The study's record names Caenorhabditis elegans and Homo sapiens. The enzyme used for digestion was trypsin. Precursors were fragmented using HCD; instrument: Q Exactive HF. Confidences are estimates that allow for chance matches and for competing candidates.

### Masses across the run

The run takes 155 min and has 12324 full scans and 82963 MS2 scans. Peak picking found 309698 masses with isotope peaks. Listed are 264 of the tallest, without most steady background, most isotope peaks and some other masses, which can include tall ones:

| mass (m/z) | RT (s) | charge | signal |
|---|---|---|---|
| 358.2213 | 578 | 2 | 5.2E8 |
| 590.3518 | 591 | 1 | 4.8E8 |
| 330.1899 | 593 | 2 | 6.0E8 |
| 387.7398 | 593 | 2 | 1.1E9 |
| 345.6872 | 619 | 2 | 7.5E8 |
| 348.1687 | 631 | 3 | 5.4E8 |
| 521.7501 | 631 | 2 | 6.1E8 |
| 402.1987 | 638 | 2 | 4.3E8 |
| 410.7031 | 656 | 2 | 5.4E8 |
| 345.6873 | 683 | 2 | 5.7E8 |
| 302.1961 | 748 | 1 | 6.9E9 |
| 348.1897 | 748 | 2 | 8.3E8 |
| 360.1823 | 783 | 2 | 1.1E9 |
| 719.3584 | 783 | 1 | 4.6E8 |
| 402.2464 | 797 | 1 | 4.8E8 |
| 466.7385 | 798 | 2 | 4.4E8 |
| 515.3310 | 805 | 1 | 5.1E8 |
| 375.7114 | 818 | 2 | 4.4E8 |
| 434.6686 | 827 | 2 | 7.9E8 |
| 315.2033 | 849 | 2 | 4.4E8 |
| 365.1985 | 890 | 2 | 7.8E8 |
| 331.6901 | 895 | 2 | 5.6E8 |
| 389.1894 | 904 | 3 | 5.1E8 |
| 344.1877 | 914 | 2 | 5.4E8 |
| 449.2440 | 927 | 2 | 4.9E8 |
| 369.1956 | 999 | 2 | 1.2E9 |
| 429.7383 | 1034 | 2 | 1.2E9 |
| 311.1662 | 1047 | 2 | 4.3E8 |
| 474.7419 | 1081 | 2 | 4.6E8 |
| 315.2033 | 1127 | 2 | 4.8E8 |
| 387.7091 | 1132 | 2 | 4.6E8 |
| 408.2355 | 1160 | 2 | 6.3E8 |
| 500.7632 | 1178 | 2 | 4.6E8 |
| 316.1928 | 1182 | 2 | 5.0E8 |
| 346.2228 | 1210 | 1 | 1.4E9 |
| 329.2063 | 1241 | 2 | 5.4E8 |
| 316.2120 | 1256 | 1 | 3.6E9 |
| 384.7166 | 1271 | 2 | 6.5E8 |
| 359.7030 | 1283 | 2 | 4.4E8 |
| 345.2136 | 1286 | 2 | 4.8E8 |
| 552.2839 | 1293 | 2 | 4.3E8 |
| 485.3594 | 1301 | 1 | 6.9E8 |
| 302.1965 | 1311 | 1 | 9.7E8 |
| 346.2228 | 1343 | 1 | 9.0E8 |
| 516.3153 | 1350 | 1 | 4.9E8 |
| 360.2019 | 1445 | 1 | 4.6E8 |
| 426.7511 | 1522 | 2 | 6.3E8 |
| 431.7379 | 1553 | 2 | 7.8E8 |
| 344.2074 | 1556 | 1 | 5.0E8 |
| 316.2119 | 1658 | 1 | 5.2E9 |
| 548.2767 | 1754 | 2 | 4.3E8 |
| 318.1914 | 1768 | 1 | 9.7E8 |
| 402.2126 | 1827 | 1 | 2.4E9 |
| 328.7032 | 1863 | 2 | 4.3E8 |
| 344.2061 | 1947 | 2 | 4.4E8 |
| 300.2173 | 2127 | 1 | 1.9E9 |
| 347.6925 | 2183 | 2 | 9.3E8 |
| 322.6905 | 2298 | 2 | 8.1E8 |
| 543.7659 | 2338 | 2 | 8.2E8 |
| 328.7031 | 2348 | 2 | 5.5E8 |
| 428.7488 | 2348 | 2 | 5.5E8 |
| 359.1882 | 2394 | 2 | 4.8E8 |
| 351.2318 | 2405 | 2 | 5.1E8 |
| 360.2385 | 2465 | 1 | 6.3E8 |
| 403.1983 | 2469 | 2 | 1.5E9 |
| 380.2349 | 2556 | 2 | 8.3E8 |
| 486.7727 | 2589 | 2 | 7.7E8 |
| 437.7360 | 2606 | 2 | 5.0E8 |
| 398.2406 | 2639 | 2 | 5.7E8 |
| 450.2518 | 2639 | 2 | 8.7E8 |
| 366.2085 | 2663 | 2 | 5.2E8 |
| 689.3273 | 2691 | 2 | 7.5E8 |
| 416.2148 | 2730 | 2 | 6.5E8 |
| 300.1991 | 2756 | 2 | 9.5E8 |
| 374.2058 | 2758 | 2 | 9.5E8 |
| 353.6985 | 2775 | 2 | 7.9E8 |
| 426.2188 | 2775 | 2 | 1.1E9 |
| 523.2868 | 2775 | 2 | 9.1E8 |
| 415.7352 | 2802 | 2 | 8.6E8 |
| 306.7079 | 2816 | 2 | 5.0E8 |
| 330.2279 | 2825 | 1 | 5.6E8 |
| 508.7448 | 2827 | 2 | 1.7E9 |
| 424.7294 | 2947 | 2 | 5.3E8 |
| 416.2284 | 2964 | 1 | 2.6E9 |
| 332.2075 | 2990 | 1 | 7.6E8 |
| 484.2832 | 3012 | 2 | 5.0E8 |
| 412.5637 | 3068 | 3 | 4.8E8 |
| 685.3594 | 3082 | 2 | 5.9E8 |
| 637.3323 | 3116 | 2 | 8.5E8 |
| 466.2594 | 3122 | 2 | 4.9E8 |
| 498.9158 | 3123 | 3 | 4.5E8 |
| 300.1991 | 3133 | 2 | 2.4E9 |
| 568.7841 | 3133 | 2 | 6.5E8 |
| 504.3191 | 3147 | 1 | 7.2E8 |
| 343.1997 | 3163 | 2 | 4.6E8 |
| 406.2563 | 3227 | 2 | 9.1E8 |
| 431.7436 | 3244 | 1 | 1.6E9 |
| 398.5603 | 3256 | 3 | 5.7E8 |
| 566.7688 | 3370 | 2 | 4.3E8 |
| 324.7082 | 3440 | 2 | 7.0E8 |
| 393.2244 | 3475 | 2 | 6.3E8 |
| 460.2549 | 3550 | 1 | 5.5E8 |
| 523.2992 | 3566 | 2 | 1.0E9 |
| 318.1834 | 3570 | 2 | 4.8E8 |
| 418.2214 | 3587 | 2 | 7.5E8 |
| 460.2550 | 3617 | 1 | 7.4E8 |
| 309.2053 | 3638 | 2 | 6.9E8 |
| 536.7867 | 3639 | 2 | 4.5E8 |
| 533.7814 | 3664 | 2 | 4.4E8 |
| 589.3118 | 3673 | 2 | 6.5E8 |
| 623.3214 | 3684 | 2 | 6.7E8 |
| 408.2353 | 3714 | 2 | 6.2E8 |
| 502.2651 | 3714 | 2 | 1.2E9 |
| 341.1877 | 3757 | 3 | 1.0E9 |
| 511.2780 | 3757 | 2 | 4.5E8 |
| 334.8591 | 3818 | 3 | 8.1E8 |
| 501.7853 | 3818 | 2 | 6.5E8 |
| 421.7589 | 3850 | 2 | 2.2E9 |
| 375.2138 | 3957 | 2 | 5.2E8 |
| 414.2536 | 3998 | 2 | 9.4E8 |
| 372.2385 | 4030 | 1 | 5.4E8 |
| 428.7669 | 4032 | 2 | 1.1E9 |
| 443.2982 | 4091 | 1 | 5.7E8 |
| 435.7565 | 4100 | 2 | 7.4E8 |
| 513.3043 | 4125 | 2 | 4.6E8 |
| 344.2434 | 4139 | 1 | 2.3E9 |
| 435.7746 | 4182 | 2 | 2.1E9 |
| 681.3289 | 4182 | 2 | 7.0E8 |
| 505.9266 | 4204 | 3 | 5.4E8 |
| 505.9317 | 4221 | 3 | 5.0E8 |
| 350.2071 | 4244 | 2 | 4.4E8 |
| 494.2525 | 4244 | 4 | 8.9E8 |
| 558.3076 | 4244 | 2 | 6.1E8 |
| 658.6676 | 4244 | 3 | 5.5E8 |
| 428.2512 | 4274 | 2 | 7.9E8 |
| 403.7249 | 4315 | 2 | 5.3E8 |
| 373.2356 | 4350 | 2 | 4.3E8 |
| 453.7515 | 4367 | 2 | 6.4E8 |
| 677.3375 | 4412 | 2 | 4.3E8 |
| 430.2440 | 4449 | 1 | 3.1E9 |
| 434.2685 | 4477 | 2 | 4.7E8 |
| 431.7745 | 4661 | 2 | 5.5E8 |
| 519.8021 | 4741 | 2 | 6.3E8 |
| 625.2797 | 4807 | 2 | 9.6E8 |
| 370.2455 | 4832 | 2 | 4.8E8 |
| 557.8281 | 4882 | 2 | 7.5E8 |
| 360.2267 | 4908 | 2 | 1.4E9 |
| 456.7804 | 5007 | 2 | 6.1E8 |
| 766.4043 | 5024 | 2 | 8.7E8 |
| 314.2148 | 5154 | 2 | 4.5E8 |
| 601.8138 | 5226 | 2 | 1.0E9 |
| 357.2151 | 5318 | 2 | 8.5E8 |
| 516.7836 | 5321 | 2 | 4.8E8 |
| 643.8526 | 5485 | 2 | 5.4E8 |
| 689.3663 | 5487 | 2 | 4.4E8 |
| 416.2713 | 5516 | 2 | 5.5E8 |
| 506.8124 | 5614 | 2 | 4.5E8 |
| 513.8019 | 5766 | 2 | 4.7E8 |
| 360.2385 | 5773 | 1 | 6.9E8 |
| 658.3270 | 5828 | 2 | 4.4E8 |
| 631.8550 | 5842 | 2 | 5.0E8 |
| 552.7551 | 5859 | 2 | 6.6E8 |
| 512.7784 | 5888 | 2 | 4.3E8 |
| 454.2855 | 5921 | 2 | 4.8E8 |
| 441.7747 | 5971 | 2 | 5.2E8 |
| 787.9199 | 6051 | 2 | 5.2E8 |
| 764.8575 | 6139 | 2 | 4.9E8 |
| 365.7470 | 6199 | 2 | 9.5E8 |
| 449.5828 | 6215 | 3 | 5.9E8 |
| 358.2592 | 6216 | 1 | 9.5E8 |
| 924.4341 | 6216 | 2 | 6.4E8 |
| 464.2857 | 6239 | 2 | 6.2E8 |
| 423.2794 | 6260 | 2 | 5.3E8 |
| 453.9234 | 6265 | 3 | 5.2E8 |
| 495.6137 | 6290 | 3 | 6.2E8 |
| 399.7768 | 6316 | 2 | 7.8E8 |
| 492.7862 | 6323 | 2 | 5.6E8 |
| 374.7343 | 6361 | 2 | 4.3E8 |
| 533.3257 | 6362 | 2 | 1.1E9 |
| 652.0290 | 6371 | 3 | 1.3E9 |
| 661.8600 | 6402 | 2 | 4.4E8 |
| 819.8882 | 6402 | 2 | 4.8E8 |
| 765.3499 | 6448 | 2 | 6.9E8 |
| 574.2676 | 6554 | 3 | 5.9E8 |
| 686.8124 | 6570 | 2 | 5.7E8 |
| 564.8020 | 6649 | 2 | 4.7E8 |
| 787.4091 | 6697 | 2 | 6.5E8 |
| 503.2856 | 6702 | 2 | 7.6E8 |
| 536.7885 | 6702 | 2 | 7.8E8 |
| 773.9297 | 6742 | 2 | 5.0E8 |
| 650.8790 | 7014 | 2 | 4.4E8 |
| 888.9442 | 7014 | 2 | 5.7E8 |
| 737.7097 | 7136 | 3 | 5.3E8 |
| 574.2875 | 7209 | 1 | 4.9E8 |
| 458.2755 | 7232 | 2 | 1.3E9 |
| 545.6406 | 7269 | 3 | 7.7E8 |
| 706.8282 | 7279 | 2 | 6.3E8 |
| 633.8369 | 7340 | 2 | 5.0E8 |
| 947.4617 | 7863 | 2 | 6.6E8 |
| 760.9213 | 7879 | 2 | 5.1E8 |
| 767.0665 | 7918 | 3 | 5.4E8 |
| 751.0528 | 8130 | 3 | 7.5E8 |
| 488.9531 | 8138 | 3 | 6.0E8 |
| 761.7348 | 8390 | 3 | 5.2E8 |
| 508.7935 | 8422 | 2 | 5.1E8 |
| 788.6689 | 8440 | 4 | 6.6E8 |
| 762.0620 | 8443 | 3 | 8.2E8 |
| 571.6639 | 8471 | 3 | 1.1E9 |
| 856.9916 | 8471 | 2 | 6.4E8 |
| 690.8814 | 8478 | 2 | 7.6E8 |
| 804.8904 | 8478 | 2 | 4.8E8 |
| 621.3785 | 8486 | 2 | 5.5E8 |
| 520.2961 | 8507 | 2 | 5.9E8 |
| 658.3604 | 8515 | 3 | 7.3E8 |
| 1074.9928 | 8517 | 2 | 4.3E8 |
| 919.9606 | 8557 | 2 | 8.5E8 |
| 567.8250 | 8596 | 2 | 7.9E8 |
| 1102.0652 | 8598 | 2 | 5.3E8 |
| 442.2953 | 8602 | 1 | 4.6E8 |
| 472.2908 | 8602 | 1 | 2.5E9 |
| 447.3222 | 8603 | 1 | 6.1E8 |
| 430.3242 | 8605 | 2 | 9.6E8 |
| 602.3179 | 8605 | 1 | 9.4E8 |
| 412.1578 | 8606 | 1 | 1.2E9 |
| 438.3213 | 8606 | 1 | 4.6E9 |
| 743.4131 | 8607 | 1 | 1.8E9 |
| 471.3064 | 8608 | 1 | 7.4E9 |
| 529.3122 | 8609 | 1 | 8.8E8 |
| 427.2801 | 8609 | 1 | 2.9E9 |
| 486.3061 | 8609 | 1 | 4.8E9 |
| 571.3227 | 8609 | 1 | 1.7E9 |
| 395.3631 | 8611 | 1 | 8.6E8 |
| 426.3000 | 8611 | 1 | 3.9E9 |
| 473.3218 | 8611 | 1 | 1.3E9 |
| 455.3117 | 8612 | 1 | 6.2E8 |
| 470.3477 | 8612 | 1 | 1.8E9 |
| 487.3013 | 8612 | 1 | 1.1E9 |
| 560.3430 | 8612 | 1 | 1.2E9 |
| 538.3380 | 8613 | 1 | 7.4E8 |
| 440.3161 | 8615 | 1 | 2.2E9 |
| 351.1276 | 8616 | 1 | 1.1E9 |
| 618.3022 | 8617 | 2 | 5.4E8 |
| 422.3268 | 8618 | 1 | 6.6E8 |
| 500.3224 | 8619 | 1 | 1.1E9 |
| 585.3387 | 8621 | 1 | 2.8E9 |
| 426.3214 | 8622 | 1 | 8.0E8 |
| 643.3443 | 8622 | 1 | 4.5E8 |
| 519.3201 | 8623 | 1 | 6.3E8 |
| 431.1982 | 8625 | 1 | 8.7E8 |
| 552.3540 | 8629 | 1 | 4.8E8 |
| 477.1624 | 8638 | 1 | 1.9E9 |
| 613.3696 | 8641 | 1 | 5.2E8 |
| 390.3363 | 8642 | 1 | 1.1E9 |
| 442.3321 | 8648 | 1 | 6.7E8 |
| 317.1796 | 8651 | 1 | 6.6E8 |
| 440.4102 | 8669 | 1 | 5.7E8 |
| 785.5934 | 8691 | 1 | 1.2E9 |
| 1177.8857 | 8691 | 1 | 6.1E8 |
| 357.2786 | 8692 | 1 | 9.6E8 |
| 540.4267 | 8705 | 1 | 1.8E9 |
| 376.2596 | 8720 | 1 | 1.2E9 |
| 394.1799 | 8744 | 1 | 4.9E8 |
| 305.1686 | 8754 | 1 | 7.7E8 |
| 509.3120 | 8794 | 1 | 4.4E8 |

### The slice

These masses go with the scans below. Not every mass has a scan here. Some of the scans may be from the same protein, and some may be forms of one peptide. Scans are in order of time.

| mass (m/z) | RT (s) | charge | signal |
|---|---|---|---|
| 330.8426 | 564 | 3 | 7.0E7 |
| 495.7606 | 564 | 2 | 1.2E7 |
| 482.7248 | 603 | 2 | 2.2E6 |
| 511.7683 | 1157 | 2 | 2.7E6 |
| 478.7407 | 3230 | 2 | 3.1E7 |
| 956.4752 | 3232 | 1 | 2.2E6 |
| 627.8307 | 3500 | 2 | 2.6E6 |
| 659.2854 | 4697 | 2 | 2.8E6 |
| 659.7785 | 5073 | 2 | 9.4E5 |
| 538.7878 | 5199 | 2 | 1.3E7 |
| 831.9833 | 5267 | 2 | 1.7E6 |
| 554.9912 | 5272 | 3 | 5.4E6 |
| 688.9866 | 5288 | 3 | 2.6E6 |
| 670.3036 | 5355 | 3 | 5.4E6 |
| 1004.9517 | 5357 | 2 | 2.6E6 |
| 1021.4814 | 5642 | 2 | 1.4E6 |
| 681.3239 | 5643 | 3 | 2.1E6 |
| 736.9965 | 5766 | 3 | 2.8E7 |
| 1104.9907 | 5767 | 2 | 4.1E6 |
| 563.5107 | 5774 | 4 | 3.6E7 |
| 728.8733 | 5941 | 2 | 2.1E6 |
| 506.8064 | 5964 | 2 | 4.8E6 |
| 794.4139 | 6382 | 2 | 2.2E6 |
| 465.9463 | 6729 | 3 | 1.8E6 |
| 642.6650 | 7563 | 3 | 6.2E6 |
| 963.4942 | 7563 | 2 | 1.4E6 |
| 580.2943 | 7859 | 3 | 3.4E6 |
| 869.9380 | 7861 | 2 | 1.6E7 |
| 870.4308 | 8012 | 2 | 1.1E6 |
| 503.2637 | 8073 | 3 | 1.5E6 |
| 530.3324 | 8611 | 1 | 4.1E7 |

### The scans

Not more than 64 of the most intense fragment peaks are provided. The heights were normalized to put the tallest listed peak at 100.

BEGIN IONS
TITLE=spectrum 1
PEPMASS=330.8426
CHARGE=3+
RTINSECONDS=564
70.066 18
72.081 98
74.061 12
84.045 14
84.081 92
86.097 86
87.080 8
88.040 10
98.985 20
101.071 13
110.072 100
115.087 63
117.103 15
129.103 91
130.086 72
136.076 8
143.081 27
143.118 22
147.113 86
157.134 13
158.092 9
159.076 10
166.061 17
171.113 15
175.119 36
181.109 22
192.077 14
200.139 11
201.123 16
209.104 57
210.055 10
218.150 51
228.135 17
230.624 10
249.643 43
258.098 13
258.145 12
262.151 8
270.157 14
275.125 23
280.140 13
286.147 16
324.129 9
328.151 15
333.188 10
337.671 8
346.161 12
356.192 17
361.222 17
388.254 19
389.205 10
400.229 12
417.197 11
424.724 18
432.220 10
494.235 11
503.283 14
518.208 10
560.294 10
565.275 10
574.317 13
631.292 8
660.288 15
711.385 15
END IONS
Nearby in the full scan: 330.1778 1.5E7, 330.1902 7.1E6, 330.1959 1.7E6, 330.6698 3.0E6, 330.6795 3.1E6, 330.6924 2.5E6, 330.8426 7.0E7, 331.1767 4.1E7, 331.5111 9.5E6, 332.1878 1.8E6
Annotation:
74.061 y1^2
84.081 immonium K-NH3
86.097 immonium L/I
88.040 immonium D
110.072 immonium H
115.087 a2
129.103 y1-H2O
130.086 y1-NH3
143.081 b2
143.118 GL-CO internal
147.113 y1
171.113 GL internal
200.139 y2-H2O
201.123 y2-NH3
209.104 b4^2
218.150 y2
275.125 HH internal
280.140 b3
324.129 HAD internal
346.161 AHH internal
356.192 y7^2
388.254 y4
389.205 a4
417.197 b4
424.724 y8^2
503.283 y5
574.317 y6
660.288 b7
711.385 y7
Best match: AAHHADGLAK
P(correct): 99%
Other possibilities: none close
Protein: Small ribosomal subunit protein eS12 (rps-12, P49196)

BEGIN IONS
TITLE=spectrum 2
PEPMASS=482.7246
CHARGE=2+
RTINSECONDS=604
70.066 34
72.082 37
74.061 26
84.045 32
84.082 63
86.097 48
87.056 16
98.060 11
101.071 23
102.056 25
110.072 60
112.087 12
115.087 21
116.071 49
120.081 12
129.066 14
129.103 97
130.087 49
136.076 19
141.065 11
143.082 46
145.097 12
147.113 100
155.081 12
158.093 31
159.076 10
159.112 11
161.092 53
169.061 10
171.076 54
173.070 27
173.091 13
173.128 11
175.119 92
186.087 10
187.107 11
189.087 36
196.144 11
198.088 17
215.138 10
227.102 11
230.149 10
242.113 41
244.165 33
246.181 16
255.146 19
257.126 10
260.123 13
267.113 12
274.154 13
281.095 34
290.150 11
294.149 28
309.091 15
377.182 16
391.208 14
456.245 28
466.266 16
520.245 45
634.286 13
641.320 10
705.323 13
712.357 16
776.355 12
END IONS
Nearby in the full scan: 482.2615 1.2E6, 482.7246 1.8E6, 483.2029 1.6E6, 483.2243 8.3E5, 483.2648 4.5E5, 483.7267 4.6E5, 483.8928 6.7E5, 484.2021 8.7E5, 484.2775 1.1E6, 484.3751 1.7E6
Annotation:
70.066 immonium P
74.061 immonium T
84.045 immonium E-H2O
84.082 immonium K-NH3
87.056 immonium N
102.056 immonium E
129.103 y1-H2O
130.087 y1-NH3
147.113 y1
161.092 a2
171.076 b2-H2O
189.087 b2
230.149 y2-CH4SO
242.113 b3-H2O
257.126 AAN internal
260.123 b3
294.149 y2
456.245 y4-CH4SO
520.245 y4
634.286 y5
705.323 y6
712.357 y7-CH4SO
776.355 y7
Best match: STAANPEM[Oxidation]K
P(correct): 99%
Other possibilities: none close
Protein: CCR4-NOT transcription complex subunit let-711 (let-711, Q20937)

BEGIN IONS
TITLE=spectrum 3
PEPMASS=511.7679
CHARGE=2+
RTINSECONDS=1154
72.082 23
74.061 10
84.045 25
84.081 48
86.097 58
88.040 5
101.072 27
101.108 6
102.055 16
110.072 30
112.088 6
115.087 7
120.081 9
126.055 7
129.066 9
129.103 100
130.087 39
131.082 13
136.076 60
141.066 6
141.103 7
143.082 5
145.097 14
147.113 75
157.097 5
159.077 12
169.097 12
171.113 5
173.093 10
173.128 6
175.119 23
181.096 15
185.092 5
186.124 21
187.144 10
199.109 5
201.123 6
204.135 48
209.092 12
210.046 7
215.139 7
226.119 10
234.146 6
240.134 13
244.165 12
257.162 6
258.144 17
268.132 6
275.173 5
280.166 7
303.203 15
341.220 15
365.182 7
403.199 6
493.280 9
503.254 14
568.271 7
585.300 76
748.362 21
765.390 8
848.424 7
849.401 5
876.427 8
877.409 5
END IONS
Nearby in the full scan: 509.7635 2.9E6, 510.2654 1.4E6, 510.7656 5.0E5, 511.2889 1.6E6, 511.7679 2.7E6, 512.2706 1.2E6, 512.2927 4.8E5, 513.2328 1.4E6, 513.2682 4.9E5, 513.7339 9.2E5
Annotation:
84.045 immonium E-H2O
84.081 immonium K-NH3
86.097 immonium L/I
88.040 immonium D
101.072 immonium Q
101.108 immonium K
102.055 immonium E
112.088 immonium R-NH3
129.103 y1-H2O
130.087 y1-NH3
136.076 immonium Y
147.113 y1
257.162 y2-H2O
258.144 y2-NH3
268.132 y4-H2O^2
275.173 y2
503.254 precursor-NH3^2
568.271 b5-NH3
585.300 b5
748.362 b6
848.424 y7-H2O
849.401 y7-NH3
876.427 b7
Best match: RLEADYQK
P(correct): 90%
Other possibilities: none close
Protein: CCR4-NOT transcription complex subunit let-711 (let-711, Q20937)

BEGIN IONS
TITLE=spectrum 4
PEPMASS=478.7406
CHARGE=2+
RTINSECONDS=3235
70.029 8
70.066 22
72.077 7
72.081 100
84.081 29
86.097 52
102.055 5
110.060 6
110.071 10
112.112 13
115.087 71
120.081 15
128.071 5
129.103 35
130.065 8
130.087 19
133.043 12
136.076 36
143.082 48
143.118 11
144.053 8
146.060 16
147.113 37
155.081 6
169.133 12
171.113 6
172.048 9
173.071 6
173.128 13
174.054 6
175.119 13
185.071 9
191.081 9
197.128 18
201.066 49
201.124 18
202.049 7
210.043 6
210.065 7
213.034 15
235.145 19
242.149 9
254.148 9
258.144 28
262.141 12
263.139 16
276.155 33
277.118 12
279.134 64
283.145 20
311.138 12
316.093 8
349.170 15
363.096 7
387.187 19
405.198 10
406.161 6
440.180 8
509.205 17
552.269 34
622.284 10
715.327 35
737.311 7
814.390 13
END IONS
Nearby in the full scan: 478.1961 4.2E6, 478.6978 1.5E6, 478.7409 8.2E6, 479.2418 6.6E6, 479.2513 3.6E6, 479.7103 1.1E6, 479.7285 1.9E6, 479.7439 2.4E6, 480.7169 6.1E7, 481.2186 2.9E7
Annotation:
72.081 immonium V
84.081 immonium K-NH3
102.055 immonium E
115.087 a2
120.081 immonium F
129.103 y1-H2O
130.087 y1-NH3
136.076 immonium Y
143.082 b2
143.118 AV-CO internal
147.113 y1
171.113 AV internal
235.145 VY-CO internal
242.149 b3
258.144 y2-H2O
263.139 VY internal
276.155 y2
277.118 FE internal
283.145 YF-CO internal
311.138 YF internal
387.187 y3-H2O
405.198 y3
406.161 FEE internal
440.180 YFE internal
552.269 y4
715.327 y5
814.390 y6
Best match: AAVYFEEK
P(correct): 99%
Other possibilities: none close
Protein: Stress-induced-phosphoprotein 1 (sti-1, O16259)

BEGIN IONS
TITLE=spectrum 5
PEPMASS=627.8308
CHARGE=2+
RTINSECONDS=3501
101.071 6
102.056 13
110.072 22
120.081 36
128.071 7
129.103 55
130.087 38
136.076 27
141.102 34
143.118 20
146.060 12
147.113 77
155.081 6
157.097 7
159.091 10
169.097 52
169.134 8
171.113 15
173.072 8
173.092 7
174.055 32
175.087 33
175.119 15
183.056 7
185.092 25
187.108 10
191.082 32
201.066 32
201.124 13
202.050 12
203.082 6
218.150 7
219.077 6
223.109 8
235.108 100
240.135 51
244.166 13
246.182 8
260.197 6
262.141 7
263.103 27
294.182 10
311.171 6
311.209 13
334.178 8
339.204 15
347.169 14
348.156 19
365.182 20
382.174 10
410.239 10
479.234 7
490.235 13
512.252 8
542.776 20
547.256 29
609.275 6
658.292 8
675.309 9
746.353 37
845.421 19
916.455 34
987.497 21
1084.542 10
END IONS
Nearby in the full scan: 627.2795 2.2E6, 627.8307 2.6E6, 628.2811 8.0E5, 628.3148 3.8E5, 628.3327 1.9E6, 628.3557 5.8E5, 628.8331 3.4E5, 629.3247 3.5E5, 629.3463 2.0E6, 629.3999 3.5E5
Annotation:
101.071 immonium Q
129.103 y1-H2O
130.087 y1-NH3
143.118 a2
147.113 y1
171.113 b2
240.135 APA internal
262.141 y2
311.171 APAA internal
311.209 a4
339.204 b4
410.239 b5
490.235 y4
542.776 y11^2
547.256 y5
658.292 y6-NH3
675.309 y6
746.353 y7
845.421 y8
916.455 y9
987.497 y10
1084.542 y11
Best match: VAPAAVAQGPMDK
P(correct): 99%
Other possibilities: none close
Protein: Small ribosomal subunit protein eS12 (rps-12, P49196)

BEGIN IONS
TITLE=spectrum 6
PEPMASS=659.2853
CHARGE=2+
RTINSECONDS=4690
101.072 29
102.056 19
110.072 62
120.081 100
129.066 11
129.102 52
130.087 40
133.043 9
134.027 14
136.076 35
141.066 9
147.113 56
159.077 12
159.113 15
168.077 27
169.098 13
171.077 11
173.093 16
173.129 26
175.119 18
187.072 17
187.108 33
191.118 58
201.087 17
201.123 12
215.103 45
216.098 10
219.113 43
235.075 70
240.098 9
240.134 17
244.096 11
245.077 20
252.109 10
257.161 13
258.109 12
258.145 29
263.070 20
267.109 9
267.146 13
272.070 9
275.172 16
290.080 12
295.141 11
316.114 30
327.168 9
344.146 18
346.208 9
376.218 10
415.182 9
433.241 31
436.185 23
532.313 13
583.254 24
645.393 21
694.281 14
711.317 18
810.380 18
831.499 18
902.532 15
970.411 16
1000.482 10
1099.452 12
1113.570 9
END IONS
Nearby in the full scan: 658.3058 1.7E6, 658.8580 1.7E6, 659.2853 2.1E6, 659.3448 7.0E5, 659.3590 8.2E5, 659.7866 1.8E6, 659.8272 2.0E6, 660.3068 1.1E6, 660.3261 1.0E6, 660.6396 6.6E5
Annotation:
101.072 immonium Q
102.056 immonium E
120.081 immonium F
129.102 y1-H2O
130.087 y1-NH3
133.043 immonium C(cam)
147.113 y1
191.118 a2
219.113 b2
258.145 y2-H2O
436.185 y3
583.254 y4
694.281 y5-NH3
711.317 y5
810.380 y6
970.411 y7
1099.452 y8
Best match: FAEC[Carbamidomethyl]VQFC[Carbamidomethyl]EK
P(correct): 99%
Other possibilities: none close
Protein: Stress-induced-phosphoprotein 1 (sti-1, O16259)
Probable co-eluting peptide: VDEAASVLVSAQK/2 at m/z 658.86, with b2 215.103, y2 275.172, b3 344.146, y3 346.208, b4 415.182, y4 433.241, y5 532.313, y6 645.393, y9 902.532

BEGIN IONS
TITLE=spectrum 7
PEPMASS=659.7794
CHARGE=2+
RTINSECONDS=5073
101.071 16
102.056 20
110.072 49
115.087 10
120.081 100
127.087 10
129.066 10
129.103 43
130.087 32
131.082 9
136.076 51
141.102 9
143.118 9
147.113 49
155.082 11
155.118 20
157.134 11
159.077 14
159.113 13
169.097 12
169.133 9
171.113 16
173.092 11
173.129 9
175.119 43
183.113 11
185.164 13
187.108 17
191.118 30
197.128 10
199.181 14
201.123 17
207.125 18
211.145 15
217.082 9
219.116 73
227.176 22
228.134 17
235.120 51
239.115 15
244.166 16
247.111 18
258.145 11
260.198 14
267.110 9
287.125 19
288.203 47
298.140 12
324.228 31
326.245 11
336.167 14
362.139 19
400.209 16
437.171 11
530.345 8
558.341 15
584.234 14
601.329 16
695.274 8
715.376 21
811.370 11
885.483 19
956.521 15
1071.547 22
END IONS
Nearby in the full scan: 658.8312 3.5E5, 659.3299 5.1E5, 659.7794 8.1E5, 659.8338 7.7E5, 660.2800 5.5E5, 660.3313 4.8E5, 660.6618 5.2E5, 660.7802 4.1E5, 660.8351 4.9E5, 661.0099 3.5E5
Annotation: none
Best match: no peptide assigned

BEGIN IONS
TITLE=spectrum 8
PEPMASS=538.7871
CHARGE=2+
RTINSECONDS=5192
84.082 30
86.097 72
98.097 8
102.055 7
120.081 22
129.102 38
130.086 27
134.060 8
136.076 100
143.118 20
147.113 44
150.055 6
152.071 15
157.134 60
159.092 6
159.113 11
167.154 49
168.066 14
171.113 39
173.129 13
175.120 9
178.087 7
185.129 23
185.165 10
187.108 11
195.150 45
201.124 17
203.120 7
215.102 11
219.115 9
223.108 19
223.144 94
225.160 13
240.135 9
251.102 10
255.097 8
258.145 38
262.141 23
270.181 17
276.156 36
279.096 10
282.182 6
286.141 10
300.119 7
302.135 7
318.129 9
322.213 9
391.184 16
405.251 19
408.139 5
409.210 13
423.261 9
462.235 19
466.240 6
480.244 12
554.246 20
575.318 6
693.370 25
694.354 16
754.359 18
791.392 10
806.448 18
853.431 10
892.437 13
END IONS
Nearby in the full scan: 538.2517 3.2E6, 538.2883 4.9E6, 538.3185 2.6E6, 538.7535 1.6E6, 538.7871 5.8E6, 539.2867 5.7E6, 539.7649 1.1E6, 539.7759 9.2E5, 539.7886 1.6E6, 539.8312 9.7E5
Annotation:
84.082 immonium K-NH3
86.097 immonium L/I
102.055 immonium E
129.102 y1-H2O
130.086 y1-NH3
147.113 y1
157.134 a2
159.092 immonium W
185.129 b2
258.145 y2-H2O
276.156 y2
300.119 TSE-H2O internal
318.129 TSE internal
462.235 y3
575.318 y4
791.392 y6
892.437 y7
Best match: ALTSEIWEK
P(correct): 99%
Other possibilities: none close
Protein: Coelomocyte uptake defective protein 15 (cup-15, Q09322)

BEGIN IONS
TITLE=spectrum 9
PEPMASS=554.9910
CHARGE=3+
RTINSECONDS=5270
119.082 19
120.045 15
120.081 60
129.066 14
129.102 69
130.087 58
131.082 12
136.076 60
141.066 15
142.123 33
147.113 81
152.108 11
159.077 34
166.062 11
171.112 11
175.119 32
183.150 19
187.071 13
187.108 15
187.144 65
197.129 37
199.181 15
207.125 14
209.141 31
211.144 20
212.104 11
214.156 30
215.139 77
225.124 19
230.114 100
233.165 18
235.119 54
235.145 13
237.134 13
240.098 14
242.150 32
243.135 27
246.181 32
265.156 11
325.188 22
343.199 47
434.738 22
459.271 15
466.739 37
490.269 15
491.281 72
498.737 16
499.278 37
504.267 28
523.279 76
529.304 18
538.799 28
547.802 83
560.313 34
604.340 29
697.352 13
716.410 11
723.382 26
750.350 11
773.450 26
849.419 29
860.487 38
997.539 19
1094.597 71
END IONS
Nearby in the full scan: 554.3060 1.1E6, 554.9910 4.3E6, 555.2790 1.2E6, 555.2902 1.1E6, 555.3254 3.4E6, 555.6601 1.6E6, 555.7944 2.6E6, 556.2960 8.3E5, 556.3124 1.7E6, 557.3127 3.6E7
Annotation:
129.102 y1-H2O
130.087 y1-NH3
147.113 y1
187.144 a2
197.129 b2-H2O
215.139 b2
246.181 y2
325.188 b3-H2O
343.199 b3
490.269 y10-H2O^2
499.278 y10^2
538.799 y11-H2O^2
547.802 y11^2
604.340 y12^2
716.410 y14-NH3^2
773.450 y8
860.487 y9
997.539 y10
1094.597 y11
Best match: ITQILPHSGTVGNVVK
P(correct): 99%
Other possibilities: none close
Protein: Actin-related protein 2/3 complex subunit (arx-3, A0A3P6PCS5)

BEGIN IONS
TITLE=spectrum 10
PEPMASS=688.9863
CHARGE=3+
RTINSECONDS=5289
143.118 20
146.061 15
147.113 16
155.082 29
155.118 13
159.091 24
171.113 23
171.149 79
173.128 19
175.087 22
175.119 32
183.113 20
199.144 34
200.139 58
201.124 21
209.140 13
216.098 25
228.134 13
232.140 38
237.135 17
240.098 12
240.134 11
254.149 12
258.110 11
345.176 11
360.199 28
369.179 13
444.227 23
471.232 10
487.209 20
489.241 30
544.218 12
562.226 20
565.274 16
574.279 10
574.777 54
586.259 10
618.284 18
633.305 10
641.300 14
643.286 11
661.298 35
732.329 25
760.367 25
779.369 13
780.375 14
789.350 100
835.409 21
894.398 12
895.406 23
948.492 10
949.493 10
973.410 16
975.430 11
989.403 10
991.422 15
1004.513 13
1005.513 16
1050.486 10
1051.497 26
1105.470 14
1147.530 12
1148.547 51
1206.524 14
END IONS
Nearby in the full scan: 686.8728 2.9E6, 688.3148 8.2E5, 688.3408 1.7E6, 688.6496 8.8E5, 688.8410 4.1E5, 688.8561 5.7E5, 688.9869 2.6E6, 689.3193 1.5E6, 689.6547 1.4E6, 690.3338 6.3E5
Annotation:
143.118 AV-CO internal
159.091 immonium W
171.113 AV internal
171.149 a2
173.128 VT-CO internal
175.119 y1
183.113 VT-H2O internal
199.144 b2
201.124 VT internal
216.098 TN internal
232.140 y2
240.098 EQ-H2O internal
258.110 EQ internal
345.176 SSAV internal
360.199 y3
471.232 y4-H2O
487.209 y8-H2O^2
489.241 y4
618.284 y5
633.305 a7
643.286 b7-H2O
661.298 b7
732.329 y6
760.367 b8
789.350 y7
973.410 y8-H2O
991.422 y8
1105.470 y9
1206.524 y10
Best match: VVGC[Carbamidomethyl]SSAVVTNW[Oxidation]GNEEQGR
P(correct): 75%
Other possibilities: none close
Protein: Small ribosomal subunit protein eS12 (rps-12, P49196), if the peptide is right

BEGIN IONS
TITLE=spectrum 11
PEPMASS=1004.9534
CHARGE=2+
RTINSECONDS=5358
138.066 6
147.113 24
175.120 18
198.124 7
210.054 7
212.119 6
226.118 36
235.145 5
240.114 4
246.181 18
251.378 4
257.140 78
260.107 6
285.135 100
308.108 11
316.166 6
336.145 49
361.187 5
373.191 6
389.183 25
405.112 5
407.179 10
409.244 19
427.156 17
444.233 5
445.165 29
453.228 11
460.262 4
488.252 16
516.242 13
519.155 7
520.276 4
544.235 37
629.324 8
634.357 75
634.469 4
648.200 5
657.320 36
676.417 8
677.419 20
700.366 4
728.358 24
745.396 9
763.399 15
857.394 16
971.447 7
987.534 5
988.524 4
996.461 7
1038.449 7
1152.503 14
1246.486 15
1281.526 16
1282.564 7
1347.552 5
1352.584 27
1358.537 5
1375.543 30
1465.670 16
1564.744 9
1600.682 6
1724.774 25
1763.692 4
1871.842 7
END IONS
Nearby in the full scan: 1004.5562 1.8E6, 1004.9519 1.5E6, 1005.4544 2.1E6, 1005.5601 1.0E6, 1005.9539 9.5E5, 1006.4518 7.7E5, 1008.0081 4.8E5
Annotation:
147.113 y1
198.124 PQ-CO internal
226.118 PQ internal
246.181 y2
257.140 a2
260.107 C[Carbamidomethyl]V internal
285.135 b2
308.108 FC[Carbamidomethyl] internal
373.191 C[Carbamidomethyl]VL internal
389.183 PQY internal
407.179 FC[Carbamidomethyl]V internal
409.244 y3
427.156 b3-H2O
445.165 b3
488.252 PQYV internal
516.242 a4
519.155 ENC[Carbamidomethyl]D internal
520.276 y4-NH3
544.235 b4
629.324 a5
634.357 y5
657.320 b5
728.358 b6
745.396 y6-H2O
763.399 y6
857.394 b7
971.447 b8
1038.449 y8
1152.503 y9
1246.486 b10
1281.526 y10
1347.552 a11
1352.584 y11
1358.537 b11-NH3
1375.543 b11
1465.670 y12
1564.744 y13
1600.682 b13
1724.774 y14
1763.692 b14
1871.842 y15
Best match: HFC[Carbamidomethyl]VLAENC[Carbamidomethyl]DEPQYVK
P(correct): 99%
Other possibilities: none close
Protein: Small ribosomal subunit protein eS12 (rps-12, P49196)

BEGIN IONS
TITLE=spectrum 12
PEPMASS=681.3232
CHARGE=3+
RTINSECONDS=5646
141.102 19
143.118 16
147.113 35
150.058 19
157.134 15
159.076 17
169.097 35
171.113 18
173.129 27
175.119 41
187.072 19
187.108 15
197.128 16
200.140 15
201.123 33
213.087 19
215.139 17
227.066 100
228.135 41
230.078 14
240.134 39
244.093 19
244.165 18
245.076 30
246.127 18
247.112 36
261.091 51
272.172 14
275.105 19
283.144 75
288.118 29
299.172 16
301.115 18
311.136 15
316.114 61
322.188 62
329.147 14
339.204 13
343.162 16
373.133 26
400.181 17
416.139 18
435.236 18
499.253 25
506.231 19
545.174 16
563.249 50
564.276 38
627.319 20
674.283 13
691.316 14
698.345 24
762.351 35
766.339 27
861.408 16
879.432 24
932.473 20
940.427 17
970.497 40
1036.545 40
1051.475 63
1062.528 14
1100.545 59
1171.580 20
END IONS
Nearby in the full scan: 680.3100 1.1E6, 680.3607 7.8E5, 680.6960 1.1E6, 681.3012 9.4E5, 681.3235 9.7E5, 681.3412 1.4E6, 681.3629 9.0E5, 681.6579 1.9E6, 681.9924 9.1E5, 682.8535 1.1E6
Annotation:
147.113 y1
227.066 b2-H2O
230.078 GGD internal
240.134 APA internal
244.093 DAG internal
245.076 b2
288.118 a3
299.172 QVA internal
301.115 DAGG internal
316.114 b3
329.147 GGDV internal
339.204 VAPA internal
343.162 DVQ internal
373.133 b4
400.181 GDVQ internal
499.253 y5-CH4SO
506.231 y4
545.174 b6
563.249 y5
627.319 y13-NH3^2
674.283 y6-NH3
691.316 y6
698.345 y7-CH4SO
762.351 y7
861.408 y8
1036.545 y11-CH4SO
1100.545 y11
1171.580 y12
Best match: [Acetyl]-SDAGGDVQVAPAAVAQGPM[Oxidation]DK
P(correct): 99%
Other possibilities: none close
Protein: Small ribosomal subunit protein eS12 (rps-12, P49196)

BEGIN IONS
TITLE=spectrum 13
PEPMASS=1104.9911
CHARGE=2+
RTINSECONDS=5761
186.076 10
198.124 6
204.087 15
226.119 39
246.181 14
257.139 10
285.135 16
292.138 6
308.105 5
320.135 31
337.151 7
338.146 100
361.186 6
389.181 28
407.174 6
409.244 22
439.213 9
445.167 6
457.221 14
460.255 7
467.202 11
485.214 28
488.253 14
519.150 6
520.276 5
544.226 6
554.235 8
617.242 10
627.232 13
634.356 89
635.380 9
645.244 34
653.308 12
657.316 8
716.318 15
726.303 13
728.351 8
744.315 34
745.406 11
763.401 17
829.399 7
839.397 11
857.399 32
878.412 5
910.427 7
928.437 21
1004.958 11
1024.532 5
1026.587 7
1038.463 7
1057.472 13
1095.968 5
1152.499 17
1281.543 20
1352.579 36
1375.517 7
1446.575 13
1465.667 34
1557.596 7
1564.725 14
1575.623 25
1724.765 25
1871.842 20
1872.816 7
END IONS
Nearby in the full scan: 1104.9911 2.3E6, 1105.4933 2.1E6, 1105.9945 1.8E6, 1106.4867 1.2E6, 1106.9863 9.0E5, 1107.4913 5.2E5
Against scan 11, this peptide measures about 200.08 Da heavier. Shared peaks include scan 11's y8, y9, y10, y11, y12, y13, y14 and y15. Shifted by that mass: scan 11's b2 to 485.214 (b4 here), b3 to 645.244 (b5 here), b4 to 744.315 (b6 here), b5 to 857.399 (b7 here), b6 to 928.437 (b8 here).
Annotation:
198.124 PQ-CO internal
226.119 PQ internal
246.181 y2
257.139 HF-CO internal
285.135 HF internal
308.105 FC[Carbamidomethyl] internal
320.135 b3-H2O
338.146 b3
389.181 PQY internal
407.174 FC[Carbamidomethyl]V internal
409.244 y3
445.167 HFC[Carbamidomethyl] internal
457.221 a4
467.202 b4-H2O
485.214 b4
488.253 PQYV internal
519.150 ENC[Carbamidomethyl]D internal
520.276 y4-NH3
627.232 b5-H2O
634.356 y5
645.244 b5
716.318 a6
726.303 b6-H2O
744.315 b6
763.401 y6
829.399 a7
839.397 b7-H2O
857.399 b7
910.427 b8-H2O
928.437 b8
1004.958 y16^2
1038.463 y8
1057.472 b9
1152.499 y9
1281.543 y10
1352.579 y11
1446.575 b12
1465.667 y12
1557.596 b13-H2O
1564.725 y13
1575.623 b13
1724.765 y14
1871.842 y15
Best match: EAHFC[Carbamidomethyl]VLAENC[Carbamidomethyl]DEPQYVK
P(correct): 99%
Other possibilities: none close
Protein: Small ribosomal subunit protein eS12 (rps-12, P49196)

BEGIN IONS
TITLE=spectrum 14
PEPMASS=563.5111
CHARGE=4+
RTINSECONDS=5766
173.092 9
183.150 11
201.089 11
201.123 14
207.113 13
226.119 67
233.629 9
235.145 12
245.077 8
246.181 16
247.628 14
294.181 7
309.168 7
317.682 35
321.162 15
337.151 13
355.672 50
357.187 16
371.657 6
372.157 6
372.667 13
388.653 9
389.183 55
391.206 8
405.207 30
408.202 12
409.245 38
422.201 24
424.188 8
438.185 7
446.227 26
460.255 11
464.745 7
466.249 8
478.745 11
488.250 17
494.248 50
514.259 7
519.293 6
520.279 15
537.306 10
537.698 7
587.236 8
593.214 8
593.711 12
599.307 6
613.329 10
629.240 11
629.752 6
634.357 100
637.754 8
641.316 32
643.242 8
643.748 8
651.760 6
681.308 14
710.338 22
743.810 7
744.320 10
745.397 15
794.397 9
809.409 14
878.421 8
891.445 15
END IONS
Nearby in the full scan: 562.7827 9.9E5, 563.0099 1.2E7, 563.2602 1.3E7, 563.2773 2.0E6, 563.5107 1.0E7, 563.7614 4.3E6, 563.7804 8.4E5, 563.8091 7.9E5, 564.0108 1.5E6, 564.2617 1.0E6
Compared with scan 13, this peptide measures about 42.05 Da heavier. Shared peaks include scan 13's y2, y3 and y5.
Annotation:
173.092 EA-CO internal
201.089 EA internal
226.119 PQ internal
245.077 DE internal
246.181 y2
247.628 b4^2
309.168 y5-NH3^2
317.682 y5^2
321.162 b5^2
357.187 b3
372.667 b6^2
389.183 PQY internal
409.245 y3
422.201 b7^2
466.249 a4
478.745 b8^2
488.250 PQYV internal
494.248 b4
514.259 b9^2
519.293 y4-H2O
520.279 y4-NH3
537.306 y4
634.357 y5
641.316 b5
744.320 b6
745.397 y6-H2O
878.421 y7
Best match: REAHFCVLAENCDEPQYVK
P(correct): 99%
Other possibilities: none close
Protein: Small ribosomal subunit protein eS12 (rps-12, P49196)

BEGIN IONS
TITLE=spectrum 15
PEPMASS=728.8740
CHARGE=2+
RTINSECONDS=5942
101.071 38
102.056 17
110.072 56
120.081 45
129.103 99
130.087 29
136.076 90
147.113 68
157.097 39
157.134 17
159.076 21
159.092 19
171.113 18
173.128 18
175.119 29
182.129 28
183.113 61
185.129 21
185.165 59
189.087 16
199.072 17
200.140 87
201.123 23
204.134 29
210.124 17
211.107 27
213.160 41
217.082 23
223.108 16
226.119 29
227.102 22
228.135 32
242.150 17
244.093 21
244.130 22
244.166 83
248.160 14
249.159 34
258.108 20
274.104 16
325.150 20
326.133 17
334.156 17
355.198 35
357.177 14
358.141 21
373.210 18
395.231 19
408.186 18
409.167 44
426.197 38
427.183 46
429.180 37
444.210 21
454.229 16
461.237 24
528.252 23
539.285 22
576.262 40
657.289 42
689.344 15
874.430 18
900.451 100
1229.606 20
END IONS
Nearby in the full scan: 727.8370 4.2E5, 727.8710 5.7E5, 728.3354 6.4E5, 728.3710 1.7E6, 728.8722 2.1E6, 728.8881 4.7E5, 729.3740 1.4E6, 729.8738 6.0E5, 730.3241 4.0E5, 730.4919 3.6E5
Annotation:
101.071 a1
102.056 immonium E
129.103 y1-H2O
130.087 y1-NH3
147.113 y1
200.140 a2
210.124 b2-H2O
211.107 b2-NH3
228.135 b2
244.166 y2
325.150 b3-H2O
326.133 b3-NH3
355.198 y3-H2O
358.141 PEM internal
373.210 y3
426.197 b4-H2O
427.183 b4-NH3
429.180 PEMA internal
444.210 b4
528.252 PEMAV internal
539.285 b5-H2O
657.289 PEMAVE internal
900.451 y8
1229.606 y11
Best match: QVDTIPEMAVEPK
P(correct): 99%
Other possibilities: none close
Protein: CCR4-NOT transcription complex subunit let-711 (let-711, Q20937)

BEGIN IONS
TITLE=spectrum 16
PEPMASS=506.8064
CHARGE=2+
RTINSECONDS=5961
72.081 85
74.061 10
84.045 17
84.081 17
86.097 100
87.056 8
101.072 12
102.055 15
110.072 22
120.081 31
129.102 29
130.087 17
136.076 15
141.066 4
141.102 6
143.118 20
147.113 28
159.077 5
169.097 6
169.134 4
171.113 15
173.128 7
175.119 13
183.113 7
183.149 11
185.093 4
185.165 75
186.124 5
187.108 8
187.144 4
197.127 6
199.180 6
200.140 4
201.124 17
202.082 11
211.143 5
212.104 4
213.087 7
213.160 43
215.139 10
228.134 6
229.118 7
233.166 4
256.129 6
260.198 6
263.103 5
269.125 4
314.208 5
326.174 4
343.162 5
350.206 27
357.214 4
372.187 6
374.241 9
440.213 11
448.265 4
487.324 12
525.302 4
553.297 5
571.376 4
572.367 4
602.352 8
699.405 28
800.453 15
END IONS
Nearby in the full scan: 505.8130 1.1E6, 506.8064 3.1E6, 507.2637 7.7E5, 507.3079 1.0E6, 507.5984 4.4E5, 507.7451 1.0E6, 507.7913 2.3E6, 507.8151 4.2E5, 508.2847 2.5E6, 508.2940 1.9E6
Annotation:
72.081 immonium V
74.061 immonium T
84.081 immonium K-NH3
86.097 immonium L/I
87.056 immonium N
129.102 y1-H2O
130.087 y1-NH3
147.113 y1
185.093 PD-CO internal
185.165 a2
187.144 LT-CO internal
197.127 LT-H2O internal
200.140 LN-CO internal
201.124 DL-CO internal
213.087 PD internal
213.160 b2
215.139 LT internal
228.134 LN internal
229.118 DL internal
260.198 y2
314.208 b3
326.174 PDL internal
343.162 DLN internal
350.206 y6^2
357.214 y3-NH3
374.241 y3
440.213 PDLN internal
448.265 y8-H2O^2
487.324 y4
553.297 PDLNL internal
602.352 y5
699.405 y6
800.453 y7
Best match: VLTPDLNLK
P(correct): 99%
Other possibilities: none close
Protein: CCR4-NOT transcription complex subunit let-711 (let-711, Q20937)

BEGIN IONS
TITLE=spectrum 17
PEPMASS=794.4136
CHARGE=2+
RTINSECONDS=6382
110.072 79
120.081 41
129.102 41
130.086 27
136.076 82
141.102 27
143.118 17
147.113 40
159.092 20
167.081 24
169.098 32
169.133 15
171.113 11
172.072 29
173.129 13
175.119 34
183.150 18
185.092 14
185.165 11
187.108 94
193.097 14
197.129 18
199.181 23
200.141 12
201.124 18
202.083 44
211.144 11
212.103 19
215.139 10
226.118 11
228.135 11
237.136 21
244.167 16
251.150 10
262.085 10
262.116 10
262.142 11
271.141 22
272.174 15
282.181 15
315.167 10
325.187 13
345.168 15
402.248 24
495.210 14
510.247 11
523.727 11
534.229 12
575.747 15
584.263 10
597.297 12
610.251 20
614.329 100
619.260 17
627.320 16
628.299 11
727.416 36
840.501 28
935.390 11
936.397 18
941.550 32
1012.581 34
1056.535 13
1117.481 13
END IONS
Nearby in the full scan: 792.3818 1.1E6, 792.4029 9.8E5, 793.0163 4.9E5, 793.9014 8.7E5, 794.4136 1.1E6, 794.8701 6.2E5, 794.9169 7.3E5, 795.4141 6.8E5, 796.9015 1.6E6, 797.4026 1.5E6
Annotation:
175.119 y1
202.083 b2
315.167 b3
402.248 y3
597.297 y5-NH3
614.329 y5
727.416 y6
840.501 y7
941.550 y8
1012.581 y9
Best match: SNLNM[Oxidation]ATIIPDNIR
P(correct): 99%
Other possibilities: none close
Protein: CCR4-NOT transcription complex subunit let-711 (let-711, Q20937)

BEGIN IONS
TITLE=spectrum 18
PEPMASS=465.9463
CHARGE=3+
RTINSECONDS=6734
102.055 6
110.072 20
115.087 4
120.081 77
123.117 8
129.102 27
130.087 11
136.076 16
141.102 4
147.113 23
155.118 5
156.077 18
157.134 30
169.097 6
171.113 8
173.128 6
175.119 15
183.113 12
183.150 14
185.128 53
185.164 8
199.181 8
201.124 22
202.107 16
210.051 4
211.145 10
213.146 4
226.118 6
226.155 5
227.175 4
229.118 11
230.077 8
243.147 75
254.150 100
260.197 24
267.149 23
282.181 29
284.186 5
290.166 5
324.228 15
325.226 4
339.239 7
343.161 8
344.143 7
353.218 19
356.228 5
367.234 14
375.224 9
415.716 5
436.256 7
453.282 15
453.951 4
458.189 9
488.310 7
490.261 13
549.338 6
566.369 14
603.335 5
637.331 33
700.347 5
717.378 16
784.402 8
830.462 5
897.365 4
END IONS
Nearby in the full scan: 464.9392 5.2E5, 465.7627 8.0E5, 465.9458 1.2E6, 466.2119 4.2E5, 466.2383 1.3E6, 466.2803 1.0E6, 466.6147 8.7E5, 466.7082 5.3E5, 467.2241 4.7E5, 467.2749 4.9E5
Annotation:
129.102 y1-H2O
130.087 y1-NH3
147.113 y1
226.118 b2-NH3
243.147 b2
260.197 y2
324.228 PIL internal
339.239 KPI internal
343.161 LND internal
344.143 DLD internal
375.224 y3
436.256 b4-NH3
453.282 b4
458.189 NDLD internal
488.310 y4
549.338 b5-NH3
566.369 b5
603.335 y5
700.347 y6-NH3
717.378 y6
830.462 y7
Best match: NKPILLNDLDLK
P(correct): 99%
Other possibilities: none close
Protein: CCR4-NOT transcription complex subunit let-711 (let-711, Q20937)

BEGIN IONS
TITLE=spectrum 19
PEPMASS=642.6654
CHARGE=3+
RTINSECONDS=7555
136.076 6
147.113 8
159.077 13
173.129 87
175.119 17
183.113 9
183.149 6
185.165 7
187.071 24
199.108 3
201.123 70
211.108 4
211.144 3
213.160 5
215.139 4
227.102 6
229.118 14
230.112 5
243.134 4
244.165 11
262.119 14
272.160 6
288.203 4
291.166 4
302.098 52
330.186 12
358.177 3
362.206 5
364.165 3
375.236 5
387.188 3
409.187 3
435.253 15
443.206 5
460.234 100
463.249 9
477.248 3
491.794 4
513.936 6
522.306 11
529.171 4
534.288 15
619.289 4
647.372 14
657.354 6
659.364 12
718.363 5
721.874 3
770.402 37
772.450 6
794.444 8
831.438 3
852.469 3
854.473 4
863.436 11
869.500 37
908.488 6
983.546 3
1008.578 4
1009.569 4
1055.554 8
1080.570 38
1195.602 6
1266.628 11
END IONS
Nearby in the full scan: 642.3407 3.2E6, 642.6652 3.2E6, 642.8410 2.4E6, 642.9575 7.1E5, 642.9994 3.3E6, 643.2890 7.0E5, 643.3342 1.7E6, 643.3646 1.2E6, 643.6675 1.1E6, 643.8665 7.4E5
Annotation:
159.077 AD-CO internal
173.129 a2
175.119 y1
183.113 b2-H2O
187.071 AD internal
199.108 PE-CO internal
201.123 b2
215.139 EI-CO internal
227.102 PE internal
243.134 EI internal
244.165 a3
272.160 b3
387.188 b4
443.206 y4-NH3
460.234 y4
657.354 y11^2
721.874 y12^2
770.402 y13^2
863.436 y15^2
Best match: SLADPEVQEILRDPGMR
P(correct): 99%
Other possibilities: none close
Protein: Stress-induced-phosphoprotein 1 (sti-1, O16259)
Probable co-eluting peptide: EVFNFLATAGSK/2 at m/z 642.34, with y1 147.113, b2 229.118, y3 291.166, y4 362.206, y5 463.249, y6 534.288, y7 647.372, y8 794.444, y9 908.488, y10 1055.554

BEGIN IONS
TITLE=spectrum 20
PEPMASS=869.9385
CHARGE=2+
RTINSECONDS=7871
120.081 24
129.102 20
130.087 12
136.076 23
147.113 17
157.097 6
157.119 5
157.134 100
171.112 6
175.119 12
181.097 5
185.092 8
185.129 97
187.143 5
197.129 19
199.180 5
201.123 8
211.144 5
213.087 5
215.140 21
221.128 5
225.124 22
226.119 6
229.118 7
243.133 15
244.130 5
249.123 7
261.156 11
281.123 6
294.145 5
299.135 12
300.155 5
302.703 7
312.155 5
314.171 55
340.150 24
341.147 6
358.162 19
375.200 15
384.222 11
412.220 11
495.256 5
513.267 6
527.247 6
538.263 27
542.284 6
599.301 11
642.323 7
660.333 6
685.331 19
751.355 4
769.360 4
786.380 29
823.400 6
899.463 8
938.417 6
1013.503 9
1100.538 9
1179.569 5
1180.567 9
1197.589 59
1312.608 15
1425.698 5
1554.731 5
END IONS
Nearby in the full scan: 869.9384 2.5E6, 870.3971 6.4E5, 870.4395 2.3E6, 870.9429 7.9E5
Annotation:
120.081 immonium F
129.102 y1-H2O
130.087 y1-NH3
136.076 immonium Y
147.113 y1
157.097 PS-CO internal
157.134 a2
185.092 PS internal
185.129 b2
187.143 IT-CO internal
197.129 IT-H2O internal
201.123 LD-CO internal
213.087 DP internal
215.140 IT internal
221.128 TF-CO internal
225.124 IE-H2O internal
229.118 LD internal
243.133 IE internal
244.130 y2-NH3
249.123 TF internal
261.156 y2
281.123 PSN-H2O internal
299.135 PSN internal
314.171 b3
340.150 ELD-H2O internal
358.162 ELD internal
375.200 y3
412.220 PSNI internal
513.267 PSNIT internal
538.263 y4
542.284 b5
599.301 y10^2
660.333 PSNITF internal
685.331 y5
769.360 y6-NH3
786.380 y6
899.463 y7
1013.503 y8
1100.538 y9
1180.567 y10-NH3
1197.589 y10
1312.608 y11
1425.698 y12
1554.731 y13
Best match: AIELDPSNITFYNNK
P(correct): 99%
Other possibilities: none close
Protein: Stress-induced-phosphoprotein 1 (sti-1, O16259)

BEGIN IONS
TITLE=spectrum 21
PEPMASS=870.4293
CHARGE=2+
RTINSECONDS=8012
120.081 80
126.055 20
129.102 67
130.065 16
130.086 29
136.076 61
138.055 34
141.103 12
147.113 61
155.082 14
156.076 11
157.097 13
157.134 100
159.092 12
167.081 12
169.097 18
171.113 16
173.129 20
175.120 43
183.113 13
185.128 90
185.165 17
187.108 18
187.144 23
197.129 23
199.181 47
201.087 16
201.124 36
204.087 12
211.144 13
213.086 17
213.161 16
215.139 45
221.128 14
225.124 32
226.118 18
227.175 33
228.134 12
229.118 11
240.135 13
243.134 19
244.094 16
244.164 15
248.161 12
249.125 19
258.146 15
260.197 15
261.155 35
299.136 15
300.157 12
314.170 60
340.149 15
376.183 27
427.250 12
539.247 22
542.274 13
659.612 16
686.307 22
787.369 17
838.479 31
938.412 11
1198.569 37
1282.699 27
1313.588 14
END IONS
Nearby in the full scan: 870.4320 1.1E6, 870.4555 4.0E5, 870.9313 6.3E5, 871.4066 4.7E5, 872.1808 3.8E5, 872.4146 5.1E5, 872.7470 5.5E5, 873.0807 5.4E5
Against scan 20, the neutral mass is about 0.98 Da heavier. Recurring here: scan 20's b2, b3, b5, y1 and y2. Shifted by that mass: that scan's y3 to 376.183, y4 to 539.247, y5 to 686.307, y6 to 787.369, y10 to 1198.569.
Annotation:
120.081 immonium F
129.102 y1-H2O
130.086 y1-NH3
136.076 immonium Y
147.113 y1
157.134 a2
185.128 b2
187.144 IT-CO internal
197.129 IT-H2O internal
201.124 LD-CO internal
213.086 DP internal
215.139 IT internal
221.128 TF-CO internal
225.124 IE-H2O internal
228.134 NI internal
229.118 LD internal
243.134 IE internal
249.125 TF internal
261.155 y2
299.136 PSN internal
314.170 b3
376.183 y3
427.250 b4
539.247 y4
542.274 b5
686.307 y5
787.369 y6
1198.569 y10
1313.588 y11
Best match: AIELDPSNITFYN[Deamidated]NK
P(correct): 85%
Other possibilities: AIELDPSNITFYNN[Deamidated]K 10%
The doubt is over which residue is modified.
Protein: Stress-induced-phosphoprotein 1 (sti-1, O16259)

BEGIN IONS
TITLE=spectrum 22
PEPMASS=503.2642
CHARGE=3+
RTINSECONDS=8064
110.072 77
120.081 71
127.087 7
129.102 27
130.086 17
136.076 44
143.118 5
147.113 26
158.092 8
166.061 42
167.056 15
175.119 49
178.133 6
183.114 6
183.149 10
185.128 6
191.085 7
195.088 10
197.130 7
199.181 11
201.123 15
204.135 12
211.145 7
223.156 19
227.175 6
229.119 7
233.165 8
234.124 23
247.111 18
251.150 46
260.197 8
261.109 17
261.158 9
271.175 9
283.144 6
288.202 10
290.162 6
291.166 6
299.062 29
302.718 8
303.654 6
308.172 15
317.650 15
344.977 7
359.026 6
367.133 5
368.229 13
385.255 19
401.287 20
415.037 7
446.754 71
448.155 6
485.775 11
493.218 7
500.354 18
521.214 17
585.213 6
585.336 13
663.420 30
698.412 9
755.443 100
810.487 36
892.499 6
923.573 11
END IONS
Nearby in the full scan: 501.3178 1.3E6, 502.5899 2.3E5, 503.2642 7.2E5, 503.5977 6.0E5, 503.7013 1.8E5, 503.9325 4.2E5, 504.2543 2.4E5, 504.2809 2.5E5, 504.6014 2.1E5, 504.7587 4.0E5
Annotation:
110.072 immonium H
120.081 immonium F
136.076 immonium Y
158.092 y1-NH3
175.119 y1
191.085 a2
271.175 y2-NH3
288.202 y2
401.287 y3
448.155 b4
500.354 y4
521.214 b5-CH4SO
585.213 b5
663.420 y5
810.487 y6
923.573 y7
Best match: M[Oxidation]ADNHLFYVLLR
P(correct): 99%
Other possibilities: none close
Protein: CaDmium Responsive (cdr-6, G5EET3)

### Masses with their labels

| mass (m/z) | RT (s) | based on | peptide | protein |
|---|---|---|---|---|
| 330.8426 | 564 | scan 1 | AAHHADGLAK | rps-12 |
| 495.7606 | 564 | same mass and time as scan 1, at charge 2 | AAHHADGLAK | rps-12 |
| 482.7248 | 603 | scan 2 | STAANPEM[Oxidation]K | let-711 |
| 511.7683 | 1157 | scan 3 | RLEADYQK | let-711 |
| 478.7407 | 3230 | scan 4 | AAVYFEEK | sti-1 |
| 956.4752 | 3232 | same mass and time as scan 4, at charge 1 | AAVYFEEK | sti-1 |
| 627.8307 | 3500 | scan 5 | VAPAAVAQGPMDK | rps-12 |
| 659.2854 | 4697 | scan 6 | FAEC[Carbamidomethyl]VQFC[Carbamidomethyl]EK | sti-1 |
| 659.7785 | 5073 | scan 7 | unlabelled | - |
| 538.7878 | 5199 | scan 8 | ALTSEIWEK | cup-15 |
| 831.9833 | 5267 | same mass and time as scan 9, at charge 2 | ITQILPHSGTVGNVVK | arx-3 |
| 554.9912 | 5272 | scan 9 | ITQILPHSGTVGNVVK | arx-3 |
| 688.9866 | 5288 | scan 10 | VVGC[Carbamidomethyl]SSAVVTNW[Oxidation]GNEEQGR (uncertain) | rps-12, if the peptide is right |
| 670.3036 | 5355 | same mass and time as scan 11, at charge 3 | HFC[Carbamidomethyl]VLAENC[Carbamidomethyl]DEPQYVK | rps-12 |
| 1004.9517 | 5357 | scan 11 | HFC[Carbamidomethyl]VLAENC[Carbamidomethyl]DEPQYVK | rps-12 |
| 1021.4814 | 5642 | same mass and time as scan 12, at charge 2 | [Acetyl]-SDAGGDVQVAPAAVAQGPM[Oxidation]DK | rps-12 |
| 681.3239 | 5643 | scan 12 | [Acetyl]-SDAGGDVQVAPAAVAQGPM[Oxidation]DK | rps-12 |
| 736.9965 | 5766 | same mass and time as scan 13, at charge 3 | EAHFC[Carbamidomethyl]VLAENC[Carbamidomethyl]DEPQYVK | rps-12 |
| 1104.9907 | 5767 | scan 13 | EAHFC[Carbamidomethyl]VLAENC[Carbamidomethyl]DEPQYVK | rps-12 |
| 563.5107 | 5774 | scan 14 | REAHFCVLAENCDEPQYVK | rps-12 |
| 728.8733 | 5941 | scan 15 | QVDTIPEMAVEPK | let-711 |
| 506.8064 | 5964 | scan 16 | VLTPDLNLK | let-711 |
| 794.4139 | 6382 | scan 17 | SNLNM[Oxidation]ATIIPDNIR | let-711 |
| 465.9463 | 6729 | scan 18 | NKPILLNDLDLK | let-711 |
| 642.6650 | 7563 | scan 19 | SLADPEVQEILRDPGMR | sti-1 |
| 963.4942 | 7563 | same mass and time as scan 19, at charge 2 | SLADPEVQEILRDPGMR | sti-1 |
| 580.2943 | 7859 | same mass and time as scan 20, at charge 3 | AIELDPSNITFYNNK | sti-1 |
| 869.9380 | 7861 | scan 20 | AIELDPSNITFYNNK | sti-1 |
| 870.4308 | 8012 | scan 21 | AIELDPSNITFYN[Deamidated]NK (site uncertain) | sti-1 |
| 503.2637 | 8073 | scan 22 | M[Oxidation]ADNHLFYVLLR | cdr-6 |
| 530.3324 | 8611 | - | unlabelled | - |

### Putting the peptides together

- Scans 1, 5, 11, 12, 13 and 14: 6 peptides of Small ribosomal subunit protein eS12 (rps-12, P49196). These scans cover residues 2-22, 32-41 and 53-71 of its 140 residues. Scan 10 may belong here too.
- Scans 2, 3, 15, 16, 17 and 18: 6 peptides of CCR4-NOT transcription complex subunit let-711 (let-711, Q20937). These scans cover residues 517-525, 1393-1404, 1698-1706, 1743-1750 and 2397-2423 of its 2641 residues.
- Scans 4, 6, 19, 20 and 21: 4 peptides of Stress-induced-phosphoprotein 1 (sti-1, O16259). These scans cover residues 31-53, 55-64 and 266-282 of its 320 residues.